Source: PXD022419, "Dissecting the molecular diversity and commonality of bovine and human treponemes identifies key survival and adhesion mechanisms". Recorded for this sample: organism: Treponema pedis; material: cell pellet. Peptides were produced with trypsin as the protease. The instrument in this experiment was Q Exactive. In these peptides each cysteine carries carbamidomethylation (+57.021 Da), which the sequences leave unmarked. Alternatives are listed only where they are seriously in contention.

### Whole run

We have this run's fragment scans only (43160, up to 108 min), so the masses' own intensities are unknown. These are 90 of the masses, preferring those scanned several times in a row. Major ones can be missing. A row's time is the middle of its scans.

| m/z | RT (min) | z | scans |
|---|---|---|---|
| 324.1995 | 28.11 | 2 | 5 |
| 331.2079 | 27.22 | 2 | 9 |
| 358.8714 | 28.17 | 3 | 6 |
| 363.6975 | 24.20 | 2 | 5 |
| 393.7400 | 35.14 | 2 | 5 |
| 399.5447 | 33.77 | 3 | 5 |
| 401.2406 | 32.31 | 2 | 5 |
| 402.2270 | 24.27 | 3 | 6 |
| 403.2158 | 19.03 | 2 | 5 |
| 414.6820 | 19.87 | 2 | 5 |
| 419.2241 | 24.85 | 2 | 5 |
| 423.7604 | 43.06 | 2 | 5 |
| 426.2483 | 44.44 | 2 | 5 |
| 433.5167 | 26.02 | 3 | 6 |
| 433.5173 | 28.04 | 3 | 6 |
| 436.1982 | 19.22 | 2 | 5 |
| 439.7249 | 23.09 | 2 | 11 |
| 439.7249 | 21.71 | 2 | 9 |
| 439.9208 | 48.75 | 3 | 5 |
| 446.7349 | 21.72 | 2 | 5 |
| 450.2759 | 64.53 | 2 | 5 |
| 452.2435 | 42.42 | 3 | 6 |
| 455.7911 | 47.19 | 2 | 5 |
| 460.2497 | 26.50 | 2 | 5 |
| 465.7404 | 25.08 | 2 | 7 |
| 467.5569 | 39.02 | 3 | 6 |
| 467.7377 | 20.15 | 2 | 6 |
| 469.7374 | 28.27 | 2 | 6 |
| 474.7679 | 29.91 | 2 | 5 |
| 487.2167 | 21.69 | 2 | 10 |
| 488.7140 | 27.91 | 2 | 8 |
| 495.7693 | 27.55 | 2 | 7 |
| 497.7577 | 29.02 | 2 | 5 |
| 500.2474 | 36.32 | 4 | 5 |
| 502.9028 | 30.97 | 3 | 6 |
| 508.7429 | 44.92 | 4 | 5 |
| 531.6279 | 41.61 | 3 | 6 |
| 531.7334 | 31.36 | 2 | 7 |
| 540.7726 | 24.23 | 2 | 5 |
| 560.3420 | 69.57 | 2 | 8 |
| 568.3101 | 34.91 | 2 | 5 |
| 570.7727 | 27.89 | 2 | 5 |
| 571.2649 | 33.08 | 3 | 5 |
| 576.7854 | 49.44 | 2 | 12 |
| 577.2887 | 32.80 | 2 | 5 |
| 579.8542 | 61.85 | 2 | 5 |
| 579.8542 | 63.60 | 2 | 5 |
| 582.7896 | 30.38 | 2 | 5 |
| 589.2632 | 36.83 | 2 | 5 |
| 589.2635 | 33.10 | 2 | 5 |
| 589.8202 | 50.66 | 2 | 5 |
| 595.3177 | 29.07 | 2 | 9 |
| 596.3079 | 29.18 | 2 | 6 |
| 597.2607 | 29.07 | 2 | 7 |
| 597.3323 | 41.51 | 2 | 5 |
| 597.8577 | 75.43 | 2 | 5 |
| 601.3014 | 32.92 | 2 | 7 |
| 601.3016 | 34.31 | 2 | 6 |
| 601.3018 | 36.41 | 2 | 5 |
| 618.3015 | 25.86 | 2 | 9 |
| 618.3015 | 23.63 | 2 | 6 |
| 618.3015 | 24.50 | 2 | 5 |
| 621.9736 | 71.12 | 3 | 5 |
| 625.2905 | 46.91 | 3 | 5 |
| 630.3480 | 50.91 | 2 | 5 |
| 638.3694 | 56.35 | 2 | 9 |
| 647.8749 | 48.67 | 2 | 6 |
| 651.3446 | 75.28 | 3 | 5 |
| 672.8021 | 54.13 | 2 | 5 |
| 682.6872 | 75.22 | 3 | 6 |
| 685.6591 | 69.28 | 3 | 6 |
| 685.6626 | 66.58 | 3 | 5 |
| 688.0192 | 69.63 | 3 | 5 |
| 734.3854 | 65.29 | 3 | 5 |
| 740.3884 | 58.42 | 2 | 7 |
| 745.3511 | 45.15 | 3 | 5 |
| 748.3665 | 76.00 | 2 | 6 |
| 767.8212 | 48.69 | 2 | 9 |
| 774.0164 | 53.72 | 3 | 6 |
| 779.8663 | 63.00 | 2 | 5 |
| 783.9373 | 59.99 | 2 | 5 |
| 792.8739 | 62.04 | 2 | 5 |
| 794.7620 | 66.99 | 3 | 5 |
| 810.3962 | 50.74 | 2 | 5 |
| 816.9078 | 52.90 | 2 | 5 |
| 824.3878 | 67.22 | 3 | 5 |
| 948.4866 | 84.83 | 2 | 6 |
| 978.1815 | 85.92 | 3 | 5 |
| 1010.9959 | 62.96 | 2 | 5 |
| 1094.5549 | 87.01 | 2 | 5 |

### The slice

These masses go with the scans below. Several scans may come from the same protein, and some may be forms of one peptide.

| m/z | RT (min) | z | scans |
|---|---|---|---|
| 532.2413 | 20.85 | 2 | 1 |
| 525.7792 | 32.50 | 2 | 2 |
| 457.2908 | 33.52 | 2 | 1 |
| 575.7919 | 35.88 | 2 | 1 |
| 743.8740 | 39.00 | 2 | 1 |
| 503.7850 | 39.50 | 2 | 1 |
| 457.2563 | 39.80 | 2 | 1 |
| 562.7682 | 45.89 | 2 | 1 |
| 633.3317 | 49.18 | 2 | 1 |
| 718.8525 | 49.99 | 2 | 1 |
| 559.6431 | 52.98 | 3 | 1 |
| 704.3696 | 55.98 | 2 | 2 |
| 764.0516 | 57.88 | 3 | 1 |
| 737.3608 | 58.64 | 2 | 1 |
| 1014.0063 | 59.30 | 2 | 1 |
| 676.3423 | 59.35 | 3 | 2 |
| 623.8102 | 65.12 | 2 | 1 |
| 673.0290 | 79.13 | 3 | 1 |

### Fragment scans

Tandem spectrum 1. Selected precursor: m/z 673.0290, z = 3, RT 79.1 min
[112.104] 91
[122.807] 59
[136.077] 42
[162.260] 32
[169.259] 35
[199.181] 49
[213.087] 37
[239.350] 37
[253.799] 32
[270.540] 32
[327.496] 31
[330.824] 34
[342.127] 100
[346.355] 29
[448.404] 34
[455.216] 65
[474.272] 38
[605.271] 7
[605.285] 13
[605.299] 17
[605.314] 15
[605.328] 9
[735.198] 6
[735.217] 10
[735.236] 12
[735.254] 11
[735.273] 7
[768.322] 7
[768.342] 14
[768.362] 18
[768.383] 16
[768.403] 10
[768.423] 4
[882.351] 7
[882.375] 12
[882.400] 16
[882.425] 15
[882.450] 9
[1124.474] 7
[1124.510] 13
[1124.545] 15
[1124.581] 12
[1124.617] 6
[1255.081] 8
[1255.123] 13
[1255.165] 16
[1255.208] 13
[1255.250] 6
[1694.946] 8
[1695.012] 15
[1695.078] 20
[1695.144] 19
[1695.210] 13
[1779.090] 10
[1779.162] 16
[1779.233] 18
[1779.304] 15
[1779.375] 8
Peptide matches:
1. ILPDEIVILENYMEAVR	90%
Source protein: TPR domain-containing protein (TPE_2396, S5ZWS9, Treponema pedis)
Peaks accounted for:
immonium Y 136.08
a2+ 199.18
y4+ 474.27
y5+ 605.31
y6+ 768.36
y7+ 882.43
y9+ 1124.55

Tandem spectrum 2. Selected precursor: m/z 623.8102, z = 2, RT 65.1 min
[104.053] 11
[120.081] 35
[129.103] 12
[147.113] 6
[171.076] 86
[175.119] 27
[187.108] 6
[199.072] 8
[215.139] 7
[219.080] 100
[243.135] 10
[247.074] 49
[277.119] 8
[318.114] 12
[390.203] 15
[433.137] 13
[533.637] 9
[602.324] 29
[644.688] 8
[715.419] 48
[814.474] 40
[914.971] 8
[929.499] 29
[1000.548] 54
Peptide matches:
1. DMADVINALER	99%
Source protein: TPR domain-containing protein (TPE_2396, S5ZWS9, Treponema pedis)
Peaks accounted for:
immonium M 104.05
y1+ 175.12
internal LE-CO 215.14
a2+ 219.08
internal LE 243.14
b2+ 247.07
b3+ 318.11
b4+ 433.14
y5+ 602.32
y6+ 715.42
y7+ 814.47
y8+ 929.50
y9+ 1000.55

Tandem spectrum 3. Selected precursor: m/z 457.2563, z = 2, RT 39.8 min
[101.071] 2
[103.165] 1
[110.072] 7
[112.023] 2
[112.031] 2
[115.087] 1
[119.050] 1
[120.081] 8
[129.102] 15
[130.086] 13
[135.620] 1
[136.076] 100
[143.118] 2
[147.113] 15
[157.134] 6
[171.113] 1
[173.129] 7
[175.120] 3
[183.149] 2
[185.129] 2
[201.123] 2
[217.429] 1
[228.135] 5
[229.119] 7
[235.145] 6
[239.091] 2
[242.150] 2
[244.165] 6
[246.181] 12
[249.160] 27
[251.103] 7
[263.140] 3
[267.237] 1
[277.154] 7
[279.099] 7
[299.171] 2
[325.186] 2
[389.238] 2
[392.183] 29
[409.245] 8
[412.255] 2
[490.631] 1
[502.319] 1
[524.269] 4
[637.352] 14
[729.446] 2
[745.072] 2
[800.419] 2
Peptide matches:
1. LYIDYVK	99%
Source protein: TPR domain-containing protein (TPE_2396, S5ZWS9, Treponema pedis)
Peaks accounted for:
y1-H2O+ 129.10
y1-NH3+ 130.09
immonium Y 136.08
y1+ 147.11
internal ID-CO 201.12
internal ID 229.12
internal YV-CO 235.15
y2+ 246.18
a2+ 249.16
internal DY-CO 251.10
internal YV 263.14
b2+ 277.15
internal DY 279.10
internal YID 392.18
y3+ 409.25
y4+ 524.27
y5+ 637.35
y6+ 800.42

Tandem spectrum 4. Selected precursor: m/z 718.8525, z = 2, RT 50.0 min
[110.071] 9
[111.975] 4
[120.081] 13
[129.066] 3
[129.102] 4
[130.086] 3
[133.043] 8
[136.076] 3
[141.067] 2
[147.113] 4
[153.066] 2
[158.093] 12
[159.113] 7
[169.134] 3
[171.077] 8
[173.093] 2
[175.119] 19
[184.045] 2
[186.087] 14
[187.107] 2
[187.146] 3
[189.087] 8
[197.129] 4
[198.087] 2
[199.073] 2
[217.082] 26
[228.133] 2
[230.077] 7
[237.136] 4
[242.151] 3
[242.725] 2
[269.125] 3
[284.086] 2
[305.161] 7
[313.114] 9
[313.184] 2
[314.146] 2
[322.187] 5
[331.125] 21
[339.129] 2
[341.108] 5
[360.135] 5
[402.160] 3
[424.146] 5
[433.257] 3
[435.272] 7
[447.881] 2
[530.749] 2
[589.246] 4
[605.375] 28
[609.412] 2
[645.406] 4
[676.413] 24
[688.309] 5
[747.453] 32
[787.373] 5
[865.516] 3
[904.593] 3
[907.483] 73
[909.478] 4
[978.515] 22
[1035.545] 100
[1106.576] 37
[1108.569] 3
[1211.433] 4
Peptide matches:
1. TDNAGACAAGLLFR	99%
Source protein: TPR domain-containing protein (TPE_2396, S5ZWS9, Treponema pedis)
Peaks accounted for:
immonium F 120.08
internal AG 129.07
immonium C(cam) 133.04
y1-NH3+ 158.09
y1+ 175.12
internal NA 186.09
a2+ 189.09
b2-H2O+ 199.07
b2+ 217.08
internal DN 230.08
internal AGL 242.15
y2-NH3+ 305.16
b3-H2O+ 313.11
internal NAGA 314.15
y2+ 322.19
b3+ 331.13
internal AGAC 360.14
b4+ 402.16
y3+ 435.27
y5+ 605.38
y6+ 676.41
y7+ 747.45
y8+ 907.48
y9+ 978.52
y10+ 1035.55
y11+ 1106.58

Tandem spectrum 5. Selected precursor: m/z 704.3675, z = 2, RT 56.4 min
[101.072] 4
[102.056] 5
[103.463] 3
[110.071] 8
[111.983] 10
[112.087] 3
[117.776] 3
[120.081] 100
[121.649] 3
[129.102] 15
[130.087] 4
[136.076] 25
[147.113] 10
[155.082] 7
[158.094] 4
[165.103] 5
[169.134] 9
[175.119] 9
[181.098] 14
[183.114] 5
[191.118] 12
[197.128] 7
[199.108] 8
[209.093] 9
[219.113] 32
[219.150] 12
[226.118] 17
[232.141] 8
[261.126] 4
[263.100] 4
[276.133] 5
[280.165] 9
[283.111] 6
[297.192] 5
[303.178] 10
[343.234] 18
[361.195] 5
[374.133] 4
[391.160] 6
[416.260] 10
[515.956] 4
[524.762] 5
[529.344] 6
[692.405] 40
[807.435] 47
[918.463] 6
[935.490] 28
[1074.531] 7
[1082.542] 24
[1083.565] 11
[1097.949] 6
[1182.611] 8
Peptide matches:
1. EPVFQDYILAGR	99%
Source protein: TPR domain-containing protein (TPE_2396, S5ZWS9, Treponema pedis)
Peaks accounted for:
immonium Q 101.07
a1+ 102.06
immonium R-NH3 112.09
immonium F 120.08
immonium Y 136.08
y1-NH3+ 158.09
internal PV-CO 169.13
y1+ 175.12
internal PV 197.13
a2+ 199.11
b2-H2O+ 209.09
y2+ 232.14
internal FQ 276.13
y3+ 303.18
internal FQD 391.16
y4+ 416.26
y5+ 529.34
y6+ 692.41
y7+ 807.44
y8-NH3+ 918.46
y8+ 935.49
y9+ 1082.54

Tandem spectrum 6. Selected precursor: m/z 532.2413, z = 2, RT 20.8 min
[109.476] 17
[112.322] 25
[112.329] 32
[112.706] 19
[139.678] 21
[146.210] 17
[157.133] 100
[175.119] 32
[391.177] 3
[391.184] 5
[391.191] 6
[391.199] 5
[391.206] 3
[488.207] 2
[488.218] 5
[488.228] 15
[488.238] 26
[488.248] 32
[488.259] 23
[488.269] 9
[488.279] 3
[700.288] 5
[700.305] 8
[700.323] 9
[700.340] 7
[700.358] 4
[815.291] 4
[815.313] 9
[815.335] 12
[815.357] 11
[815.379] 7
Peptide matches:
1. ALDM[Oxidation]EPSER	90%
Source protein: TPR domain-containing protein (TPE_2396, S5ZWS9, Treponema pedis)
Peaks accounted for:
a2+ 157.13
y1+ 175.12
y3+ 391.19
y8-NH3++ 488.21
y4+ 488.25
y6-CH4SO+ 700.32
y7-CH4SO+ 815.36

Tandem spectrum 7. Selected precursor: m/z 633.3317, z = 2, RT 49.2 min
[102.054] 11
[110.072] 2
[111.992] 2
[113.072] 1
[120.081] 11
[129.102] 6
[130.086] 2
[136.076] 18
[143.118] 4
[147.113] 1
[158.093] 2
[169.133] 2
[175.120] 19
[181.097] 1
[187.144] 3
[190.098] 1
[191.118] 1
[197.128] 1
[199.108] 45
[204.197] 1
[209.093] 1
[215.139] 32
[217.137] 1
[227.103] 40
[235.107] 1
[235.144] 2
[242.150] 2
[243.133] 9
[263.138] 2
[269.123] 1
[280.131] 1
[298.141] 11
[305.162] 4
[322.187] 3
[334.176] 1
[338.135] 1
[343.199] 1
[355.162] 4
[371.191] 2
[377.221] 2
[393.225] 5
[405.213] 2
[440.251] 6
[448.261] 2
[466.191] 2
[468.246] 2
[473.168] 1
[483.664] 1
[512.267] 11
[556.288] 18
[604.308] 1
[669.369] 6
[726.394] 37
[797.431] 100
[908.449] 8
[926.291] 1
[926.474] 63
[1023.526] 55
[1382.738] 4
Peptide matches:
1. LEPEAGLYAFR	99%
Source protein: TPR domain-containing protein (TPE_2396, S5ZWS9, Treponema pedis)
Peaks accounted for:
immonium E 102.05
immonium F 120.08
immonium Y 136.08
y1-NH3+ 158.09
y1+ 175.12
internal EP-CO 199.11
internal EP-H2O 209.09
a2+ 215.14
internal EP 227.10
internal YA 235.11
internal AGL 242.15
b2+ 243.13
internal PEA-H2O 280.13
internal PEA 298.14
y2-NH3+ 305.16
y2+ 322.19
internal GLY 334.18
internal PEAG 355.16
internal EAGL 371.19
y3+ 393.23
internal AGLY 405.21
internal PEAGL 468.25
y9++ 512.27
y4+ 556.29
y5+ 669.37
y6+ 726.39
y7+ 797.43
y8+ 926.47
y9+ 1023.53

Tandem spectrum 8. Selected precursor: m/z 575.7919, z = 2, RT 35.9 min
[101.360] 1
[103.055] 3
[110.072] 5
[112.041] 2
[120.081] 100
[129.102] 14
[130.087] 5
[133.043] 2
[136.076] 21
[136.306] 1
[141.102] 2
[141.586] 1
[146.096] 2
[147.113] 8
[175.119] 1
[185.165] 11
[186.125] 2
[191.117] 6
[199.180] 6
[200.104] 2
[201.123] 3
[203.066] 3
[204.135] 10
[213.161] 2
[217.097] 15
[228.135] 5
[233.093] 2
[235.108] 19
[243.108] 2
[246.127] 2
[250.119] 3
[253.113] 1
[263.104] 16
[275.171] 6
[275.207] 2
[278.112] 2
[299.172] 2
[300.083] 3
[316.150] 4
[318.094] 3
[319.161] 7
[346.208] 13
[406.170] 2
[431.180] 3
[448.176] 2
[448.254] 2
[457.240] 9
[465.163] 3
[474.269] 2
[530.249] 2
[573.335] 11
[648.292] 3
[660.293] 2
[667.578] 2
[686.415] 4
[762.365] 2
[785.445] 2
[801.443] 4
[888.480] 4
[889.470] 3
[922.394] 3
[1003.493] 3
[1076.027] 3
Peptide matches:
1. FDSDIVQAAGK	99%
Source protein: TPR domain-containing protein (TPE_2396, S5ZWS9, Treponema pedis)
Peaks accounted for:
immonium F 120.08
y1-H2O+ 129.10
y1-NH3+ 130.09
y1+ 147.11
internal IV-CO 185.17
y2-H2O+ 186.13
internal QA 200.10
internal DS 203.07
y2+ 204.14
internal IV 213.16
internal VQ 228.14
a2+ 235.11
b2+ 263.10
y3+ 275.17
internal VQA 299.17
internal DSD-H2O 300.08
internal SDI 316.15
internal DSD 318.09
y4+ 346.21
internal DSDI 431.18
y5-NH3+ 457.24
b4+ 465.16
y5+ 474.27
y6+ 573.34
y7+ 686.42
y8+ 801.44
y9+ 888.48
y10+ 1003.49

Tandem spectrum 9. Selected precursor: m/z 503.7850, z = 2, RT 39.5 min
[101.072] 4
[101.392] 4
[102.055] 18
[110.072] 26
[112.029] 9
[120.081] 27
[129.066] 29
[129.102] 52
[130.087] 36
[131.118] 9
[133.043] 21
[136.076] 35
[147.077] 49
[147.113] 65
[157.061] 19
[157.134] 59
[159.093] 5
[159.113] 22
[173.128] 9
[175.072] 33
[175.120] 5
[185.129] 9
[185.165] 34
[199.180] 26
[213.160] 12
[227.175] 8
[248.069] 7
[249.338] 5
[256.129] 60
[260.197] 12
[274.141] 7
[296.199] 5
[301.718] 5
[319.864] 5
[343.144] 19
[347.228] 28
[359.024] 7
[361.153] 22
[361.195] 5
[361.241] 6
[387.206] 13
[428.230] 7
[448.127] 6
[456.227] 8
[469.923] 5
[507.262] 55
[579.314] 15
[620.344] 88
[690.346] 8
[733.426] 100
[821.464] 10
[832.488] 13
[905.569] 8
Peptide matches:
1. SSVLLCSLK	99%
Source protein: TPR domain-containing protein (TPE_2396, S5ZWS9, Treponema pedis)
Peaks accounted for:
y1-H2O+ 129.10
y1-NH3+ 130.09
immonium C(cam) 133.04
a2+ 147.08
y1+ 147.11
b2-H2O+ 157.06
b2+ 175.07
internal VL-CO 185.17
internal LL-CO 199.18
internal VL 213.16
internal LL 227.18
internal CS 248.07
b3-H2O+ 256.13
y2+ 260.20
b3+ 274.14
internal LCS-H2O 343.14
y3+ 347.23
internal LCS 361.15
internal LLC 387.21
y4+ 507.26
y5+ 620.34
y6+ 733.43
y7+ 832.49

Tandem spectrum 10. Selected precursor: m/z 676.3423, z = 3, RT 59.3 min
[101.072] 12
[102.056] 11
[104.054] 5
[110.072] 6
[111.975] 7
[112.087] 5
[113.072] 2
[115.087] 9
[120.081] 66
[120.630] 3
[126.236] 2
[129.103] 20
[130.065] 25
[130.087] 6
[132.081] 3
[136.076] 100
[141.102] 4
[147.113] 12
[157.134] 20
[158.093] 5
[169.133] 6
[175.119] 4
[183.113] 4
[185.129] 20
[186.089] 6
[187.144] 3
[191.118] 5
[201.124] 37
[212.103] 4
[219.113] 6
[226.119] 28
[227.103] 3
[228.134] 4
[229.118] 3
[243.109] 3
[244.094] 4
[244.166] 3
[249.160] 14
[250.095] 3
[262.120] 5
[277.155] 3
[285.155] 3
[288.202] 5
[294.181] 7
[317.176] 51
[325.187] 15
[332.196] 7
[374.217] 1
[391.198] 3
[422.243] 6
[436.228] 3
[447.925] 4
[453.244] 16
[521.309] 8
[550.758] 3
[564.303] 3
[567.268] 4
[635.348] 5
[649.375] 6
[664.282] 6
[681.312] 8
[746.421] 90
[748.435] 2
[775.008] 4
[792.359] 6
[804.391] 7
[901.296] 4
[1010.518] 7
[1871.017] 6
Peptide matches:
1. IAFAGQNWETYPQVQFK	99%
Source protein: TPR domain-containing protein (TPE_2396, S5ZWS9, Treponema pedis)
Peaks accounted for:
immonium Q 101.07
immonium E 102.06
immonium F 120.08
y1-H2O+ 129.10
y1-NH3+ 130.09
immonium Y 136.08
y1+ 147.11
a2+ 157.13
internal GQ-CO 158.09
b2+ 185.13
internal GQ 186.09
internal AF-CO 191.12
internal AF 219.11
internal PQ 226.12
internal QV 228.13
internal QN 243.11
y2-NH3+ 277.16
y2+ 294.18
y5++ 325.19
b3+ 332.20
y3+ 422.24
internal PQVQ 453.24
y4+ 521.31
y6+ 746.42

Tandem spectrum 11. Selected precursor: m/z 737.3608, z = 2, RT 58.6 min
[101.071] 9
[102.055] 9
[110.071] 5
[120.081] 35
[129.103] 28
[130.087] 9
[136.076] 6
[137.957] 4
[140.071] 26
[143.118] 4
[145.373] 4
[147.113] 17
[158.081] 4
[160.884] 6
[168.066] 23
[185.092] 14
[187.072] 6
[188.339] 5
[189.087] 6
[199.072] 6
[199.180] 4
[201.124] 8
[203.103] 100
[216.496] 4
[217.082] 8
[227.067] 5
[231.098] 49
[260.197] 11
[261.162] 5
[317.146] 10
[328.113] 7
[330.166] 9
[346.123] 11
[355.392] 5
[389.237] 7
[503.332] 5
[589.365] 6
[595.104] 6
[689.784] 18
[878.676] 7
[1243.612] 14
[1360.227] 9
Peptide matches:
1. TEDTGSFFSLELK	99%
Source protein: TPR domain-containing protein (TPE_2396, S5ZWS9, Treponema pedis)
Peaks accounted for:
immonium E 102.06
immonium F 120.08
y1-H2O+ 129.10
y1-NH3+ 130.09
y1+ 147.11
internal DT-CO 189.09
internal DT-H2O 199.07
internal SL 201.12
a2+ 203.10
internal DT 217.08
b2+ 231.10
y2+ 260.20
b3-H2O+ 328.11
internal SLE 330.17
b3+ 346.12
y3+ 389.24
y5+ 589.37
y11+ 1243.61

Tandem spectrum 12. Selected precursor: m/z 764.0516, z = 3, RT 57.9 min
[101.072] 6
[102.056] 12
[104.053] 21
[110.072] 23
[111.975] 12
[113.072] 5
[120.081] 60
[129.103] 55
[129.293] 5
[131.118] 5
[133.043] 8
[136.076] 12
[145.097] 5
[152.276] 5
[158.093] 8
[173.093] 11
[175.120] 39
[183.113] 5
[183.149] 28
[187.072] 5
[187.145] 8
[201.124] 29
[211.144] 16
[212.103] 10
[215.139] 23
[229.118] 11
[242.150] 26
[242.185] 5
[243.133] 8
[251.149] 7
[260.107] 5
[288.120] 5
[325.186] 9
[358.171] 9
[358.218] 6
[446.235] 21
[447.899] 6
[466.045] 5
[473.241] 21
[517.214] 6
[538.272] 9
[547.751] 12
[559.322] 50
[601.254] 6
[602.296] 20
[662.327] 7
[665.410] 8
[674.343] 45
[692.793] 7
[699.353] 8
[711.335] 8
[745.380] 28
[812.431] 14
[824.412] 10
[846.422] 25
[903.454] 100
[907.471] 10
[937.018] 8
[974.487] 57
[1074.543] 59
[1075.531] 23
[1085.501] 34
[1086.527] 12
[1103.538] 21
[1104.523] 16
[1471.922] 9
Peptide matches:
1. LKECAPLFDIEAGTADLAAER	99%
Source protein: TPR domain-containing protein (TPE_2396, S5ZWS9, Treponema pedis)
Peaks accounted for:
immonium E 102.06
immonium F 120.08
immonium C(cam) 133.04
internal TA-CO 145.10
y1-NH3+ 158.09
internal TA 173.09
y1+ 175.12
internal PL-CO 183.15
internal AD 187.07
internal DI-CO 201.12
internal PL 211.14
internal IE-CO 215.14
internal DI 229.12
b2+ 242.19
internal IE 243.13
internal TAD 288.12
y3-NH3+ 358.17
y4+ 446.24
internal PLFD 473.24
y5+ 559.32
b5+ 602.30
y6+ 674.34
b6+ 699.35
y7+ 745.38
b7+ 812.43
y8+ 846.42
y9+ 903.45
y10+ 974.49
b9+ 1074.54
y11-H2O+ 1085.50
y11-NH3+ 1086.53
y11+ 1103.54

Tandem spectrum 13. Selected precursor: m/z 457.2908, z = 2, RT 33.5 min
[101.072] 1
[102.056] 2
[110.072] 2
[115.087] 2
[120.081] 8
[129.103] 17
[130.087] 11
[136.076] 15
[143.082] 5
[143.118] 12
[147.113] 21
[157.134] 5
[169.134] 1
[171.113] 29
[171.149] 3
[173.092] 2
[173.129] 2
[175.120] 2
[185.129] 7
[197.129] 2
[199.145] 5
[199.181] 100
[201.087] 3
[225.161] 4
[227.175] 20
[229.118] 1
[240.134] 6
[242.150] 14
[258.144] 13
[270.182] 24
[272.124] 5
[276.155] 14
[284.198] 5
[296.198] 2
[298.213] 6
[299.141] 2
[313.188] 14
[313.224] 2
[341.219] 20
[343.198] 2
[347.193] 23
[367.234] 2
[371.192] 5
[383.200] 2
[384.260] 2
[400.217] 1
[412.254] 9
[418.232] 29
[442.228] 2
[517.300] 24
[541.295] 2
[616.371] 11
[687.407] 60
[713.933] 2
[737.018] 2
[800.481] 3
Peptide matches:
1. LIAVVAAEK	99%
Source protein: TPR domain-containing protein (TPE_2396, S5ZWS9, Treponema pedis)
Peaks accounted for:
immonium E 102.06
internal AA-CO 115.09
y1-H2O+ 129.10
y1-NH3+ 130.09
internal AA 143.08
internal AV-CO 143.12
y1+ 147.11
internal IA-CO 157.13
internal AV 171.11
internal VV-CO 171.15
internal AE-CO 173.09
internal IA 185.13
internal VV 199.15
a2+ 199.18
internal AE 201.09
b2+ 227.18
internal VAA 242.15
y2-H2O+ 258.14
internal AVV 270.18
internal AAE 272.12
y2+ 276.16
internal IAV 284.20
b3+ 298.21
internal AVVA 341.22
y3+ 347.19
internal VAAE 371.19
y4-H2O+ 400.22
y4+ 418.23
y5+ 517.30
y6+ 616.37
y7+ 687.41
y8+ 800.48

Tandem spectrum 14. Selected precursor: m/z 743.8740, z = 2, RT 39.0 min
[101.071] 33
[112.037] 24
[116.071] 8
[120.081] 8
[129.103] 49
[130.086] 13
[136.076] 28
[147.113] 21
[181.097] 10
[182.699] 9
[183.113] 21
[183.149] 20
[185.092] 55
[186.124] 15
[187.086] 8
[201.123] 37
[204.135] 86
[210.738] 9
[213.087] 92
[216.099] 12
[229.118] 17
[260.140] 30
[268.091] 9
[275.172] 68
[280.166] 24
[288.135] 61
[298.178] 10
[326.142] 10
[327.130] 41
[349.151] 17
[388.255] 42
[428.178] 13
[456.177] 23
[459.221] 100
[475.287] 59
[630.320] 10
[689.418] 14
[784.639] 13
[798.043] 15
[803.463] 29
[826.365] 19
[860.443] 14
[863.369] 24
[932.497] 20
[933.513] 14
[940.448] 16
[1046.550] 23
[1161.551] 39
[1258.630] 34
Peptide matches:
1. LDPDNENTLSLAGK	99%
Source protein: TPR domain-containing protein (TPE_2396, S5ZWS9, Treponema pedis)
Peaks accounted for:
y1-H2O+ 129.10
y1-NH3+ 130.09
y1+ 147.11
y2-H2O+ 186.12
a2+ 201.12
y2+ 204.14
b2+ 229.12
y3+ 275.17
a3+ 298.18
internal PDN 327.13
y4+ 388.26
y5+ 475.29
y7+ 689.42
y8+ 803.46
y9+ 932.50
y10+ 1046.55
y12+ 1258.63

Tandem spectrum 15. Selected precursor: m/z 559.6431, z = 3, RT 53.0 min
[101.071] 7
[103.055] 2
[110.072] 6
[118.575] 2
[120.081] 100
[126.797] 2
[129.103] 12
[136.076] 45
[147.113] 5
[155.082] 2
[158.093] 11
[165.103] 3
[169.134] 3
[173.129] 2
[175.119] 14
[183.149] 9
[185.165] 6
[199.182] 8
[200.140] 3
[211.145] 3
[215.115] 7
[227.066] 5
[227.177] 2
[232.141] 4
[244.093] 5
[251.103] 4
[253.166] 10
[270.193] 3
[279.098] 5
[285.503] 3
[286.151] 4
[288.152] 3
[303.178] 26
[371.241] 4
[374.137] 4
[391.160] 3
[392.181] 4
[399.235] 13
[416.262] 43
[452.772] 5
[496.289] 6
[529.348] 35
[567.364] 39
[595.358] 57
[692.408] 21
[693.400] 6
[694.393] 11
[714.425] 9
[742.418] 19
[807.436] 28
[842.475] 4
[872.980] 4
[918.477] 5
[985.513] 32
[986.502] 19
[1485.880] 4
Compared with scan 5, this peptide measures about 269.19 Da heavier. Shared peaks include that scan's y1+, y2+, y3+, y4+, y5+, y6+ and y7+.
Peptide matches:
1. LREPVFQDYILAGR	99%
Source protein: TPR domain-containing protein (TPE_2396, S5ZWS9, Treponema pedis)
Peaks accounted for:
immonium Q 101.07
immonium F 120.08
immonium Y 136.08
y1-NH3+ 158.09
y1+ 175.12
internal IL-CO 199.18
y2-NH3+ 215.12
internal IL 227.18
y2+ 232.14
internal QD 244.09
internal DY-CO 251.10
b2-NH3+ 253.17
b2+ 270.19
internal DY 279.10
y3-NH3+ 286.15
y3+ 303.18
a3+ 371.24
internal FQD 391.16
internal DYI 392.18
b3+ 399.24
y4+ 416.26
b4+ 496.29
y5+ 529.35
a5+ 567.36
b5+ 595.36
y6+ 692.41
a6+ 714.43
b6+ 742.42
y7+ 807.44
y8-NH3+ 918.48
b8+ 985.51

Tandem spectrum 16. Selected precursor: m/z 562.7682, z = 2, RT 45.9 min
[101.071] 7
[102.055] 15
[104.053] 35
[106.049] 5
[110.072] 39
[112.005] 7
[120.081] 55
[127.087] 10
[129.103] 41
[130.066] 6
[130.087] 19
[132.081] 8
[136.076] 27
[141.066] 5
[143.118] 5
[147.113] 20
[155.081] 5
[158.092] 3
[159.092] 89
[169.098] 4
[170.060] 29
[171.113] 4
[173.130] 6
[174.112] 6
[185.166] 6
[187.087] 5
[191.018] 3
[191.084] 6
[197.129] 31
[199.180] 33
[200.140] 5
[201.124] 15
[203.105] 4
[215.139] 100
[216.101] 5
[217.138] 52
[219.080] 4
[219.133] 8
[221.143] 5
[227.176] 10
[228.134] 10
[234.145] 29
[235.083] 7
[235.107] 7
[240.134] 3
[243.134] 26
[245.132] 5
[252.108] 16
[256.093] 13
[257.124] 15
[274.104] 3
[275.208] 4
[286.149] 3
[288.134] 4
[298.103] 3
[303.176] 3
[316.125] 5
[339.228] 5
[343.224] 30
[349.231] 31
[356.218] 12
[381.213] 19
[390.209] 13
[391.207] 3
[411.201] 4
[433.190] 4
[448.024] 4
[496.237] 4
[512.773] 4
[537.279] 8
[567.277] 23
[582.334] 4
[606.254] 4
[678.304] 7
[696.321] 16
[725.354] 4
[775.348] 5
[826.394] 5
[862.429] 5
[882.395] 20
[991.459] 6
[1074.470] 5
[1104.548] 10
Peptide matches:
1. EIWEADFSK	99%
Source protein: TPR domain-containing protein (TPE_2396, S5ZWS9, Treponema pedis)
Peaks accounted for:
a1+ 102.06
immonium F 120.08
y1-H2O+ 129.10
y1-NH3+ 130.09
y1+ 147.11
immonium W 159.09
a2+ 215.14
y2+ 234.15
b2+ 243.13
y3+ 381.21
b3-H2O+ 411.20
y7-NH3++ 433.19
y4+ 496.24
y5+ 567.28
y6-H2O+ 678.30
y6+ 696.32
y7+ 882.40

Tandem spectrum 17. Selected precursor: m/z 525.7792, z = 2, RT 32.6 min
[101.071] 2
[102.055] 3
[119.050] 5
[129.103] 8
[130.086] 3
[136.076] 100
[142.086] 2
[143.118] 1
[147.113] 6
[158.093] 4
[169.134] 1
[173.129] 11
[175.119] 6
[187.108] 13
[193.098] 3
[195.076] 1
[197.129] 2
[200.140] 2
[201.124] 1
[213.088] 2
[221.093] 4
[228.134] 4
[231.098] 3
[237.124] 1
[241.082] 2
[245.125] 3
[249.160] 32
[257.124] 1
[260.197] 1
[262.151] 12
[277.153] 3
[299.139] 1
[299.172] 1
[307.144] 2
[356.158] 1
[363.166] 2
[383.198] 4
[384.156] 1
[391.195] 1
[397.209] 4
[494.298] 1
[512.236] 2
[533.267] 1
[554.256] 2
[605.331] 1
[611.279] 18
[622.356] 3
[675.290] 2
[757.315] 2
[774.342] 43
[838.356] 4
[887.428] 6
Peptide matches:
1. EEAVQAYIK	60%
Source protein: TPR domain-containing protein (TPE_2396, S5ZWS9, Treponema pedis), if the peptide is right
Peaks accounted for:
immonium Q 101.07
a1+ 102.06
y1-H2O+ 129.10
y1-NH3+ 130.09
immonium Y 136.08
y1+ 147.11
internal VQ-CO 200.14
internal VQ 228.13
a2+ 231.10
b2-H2O+ 241.08
internal YI-CO 249.16
y2+ 260.20
internal YI 277.15
internal AVQ 299.17
internal QAY 363.17
y4+ 494.30
y5-NH3+ 605.33
b6-NH3+ 611.28
y5+ 622.36
b7-NH3+ 774.34
b8-NH3+ 887.43

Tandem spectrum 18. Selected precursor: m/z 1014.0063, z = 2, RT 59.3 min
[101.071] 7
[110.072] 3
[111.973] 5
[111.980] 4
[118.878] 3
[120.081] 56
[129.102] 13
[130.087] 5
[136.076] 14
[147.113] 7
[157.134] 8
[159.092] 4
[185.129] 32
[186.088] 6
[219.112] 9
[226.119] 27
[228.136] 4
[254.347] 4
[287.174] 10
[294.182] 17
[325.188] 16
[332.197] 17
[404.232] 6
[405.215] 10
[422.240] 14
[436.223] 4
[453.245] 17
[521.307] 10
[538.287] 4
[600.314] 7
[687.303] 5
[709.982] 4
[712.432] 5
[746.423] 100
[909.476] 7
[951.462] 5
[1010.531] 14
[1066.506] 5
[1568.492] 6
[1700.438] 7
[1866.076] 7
Same neutral mass as scan 10, at another charge and at about the same time. Recurring here: that scan's b2+, b3+, y1+, y2+, y3+, y4+ and y6+.
Peptide matches:
1. IAFAGQNWETYPQVQFK	99%
Source protein: TPR domain-containing protein (TPE_2396, S5ZWS9, Treponema pedis)
Peaks accounted for:
immonium Q 101.07
immonium F 120.08
y1-H2O+ 129.10
y1-NH3+ 130.09
immonium Y 136.08
y1+ 147.11
a2+ 157.13
immonium W 159.09
b2+ 185.13
internal GQ 186.09
internal AF 219.11
internal PQ 226.12
internal QV 228.14
y2+ 294.18
internal PQV 325.19
b3+ 332.20
y3-H2O+ 404.23
y3-NH3+ 405.22
y3+ 422.24
internal PQVQ 453.25
y4+ 521.31
internal PQVQF 600.31
y6+ 746.42
y7+ 909.48
y8+ 1010.53

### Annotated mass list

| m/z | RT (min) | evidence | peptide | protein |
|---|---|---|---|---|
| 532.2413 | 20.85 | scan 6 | ALDM[Oxidation]EPSER | TPR domain-containing protein (S5ZWS9) |
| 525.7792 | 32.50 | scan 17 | EEAVQAYIK (uncertain) | TPR domain-containing protein (S5ZWS9), if the peptide is right |
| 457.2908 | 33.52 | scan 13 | LIAVVAAEK | TPR domain-containing protein (S5ZWS9) |
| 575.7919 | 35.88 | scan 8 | FDSDIVQAAGK | TPR domain-containing protein (S5ZWS9) |
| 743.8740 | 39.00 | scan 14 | LDPDNENTLSLAGK | TPR domain-containing protein (S5ZWS9) |
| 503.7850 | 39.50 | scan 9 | SSVLLCSLK | TPR domain-containing protein (S5ZWS9) |
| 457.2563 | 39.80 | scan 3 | LYIDYVK | TPR domain-containing protein (S5ZWS9) |
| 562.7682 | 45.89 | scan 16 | EIWEADFSK | TPR domain-containing protein (S5ZWS9) |
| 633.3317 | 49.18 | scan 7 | LEPEAGLYAFR | TPR domain-containing protein (S5ZWS9) |
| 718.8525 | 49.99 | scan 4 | TDNAGACAAGLLFR | TPR domain-containing protein (S5ZWS9) |
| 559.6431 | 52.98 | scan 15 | LREPVFQDYILAGR | TPR domain-containing protein (S5ZWS9) |
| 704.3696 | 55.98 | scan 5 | EPVFQDYILAGR | TPR domain-containing protein (S5ZWS9) |
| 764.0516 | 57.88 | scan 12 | LKECAPLFDIEAGTADLAAER | TPR domain-containing protein (S5ZWS9) |
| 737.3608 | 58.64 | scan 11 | TEDTGSFFSLELK | TPR domain-containing protein (S5ZWS9) |
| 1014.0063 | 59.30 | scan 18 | IAFAGQNWETYPQVQFK | TPR domain-containing protein (S5ZWS9) |
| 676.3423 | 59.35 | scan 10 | IAFAGQNWETYPQVQFK | TPR domain-containing protein (S5ZWS9) |
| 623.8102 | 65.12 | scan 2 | DMADVINALER | TPR domain-containing protein (S5ZWS9) |
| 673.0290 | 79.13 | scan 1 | ILPDEIVILENYMEAVR | TPR domain-containing protein (S5ZWS9) |

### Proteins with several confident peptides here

- Scans 1, 2, 3, 4, 5, 6, 7, 8, 9, 10, 11, 12, 13, 14, 15, 16 and 18: 16 peptides of TPR domain-containing protein (TPE_2396, S5ZWS9, Treponema pedis). These scans cover residues 6-12, 35-43, 63-75, 118-131, 200-227, 284-297, 356-364, 430-454, 516-526, 582-598, 603-623, 686-694 and 698-706 of its 745 residues. Scan 17 may belong here too.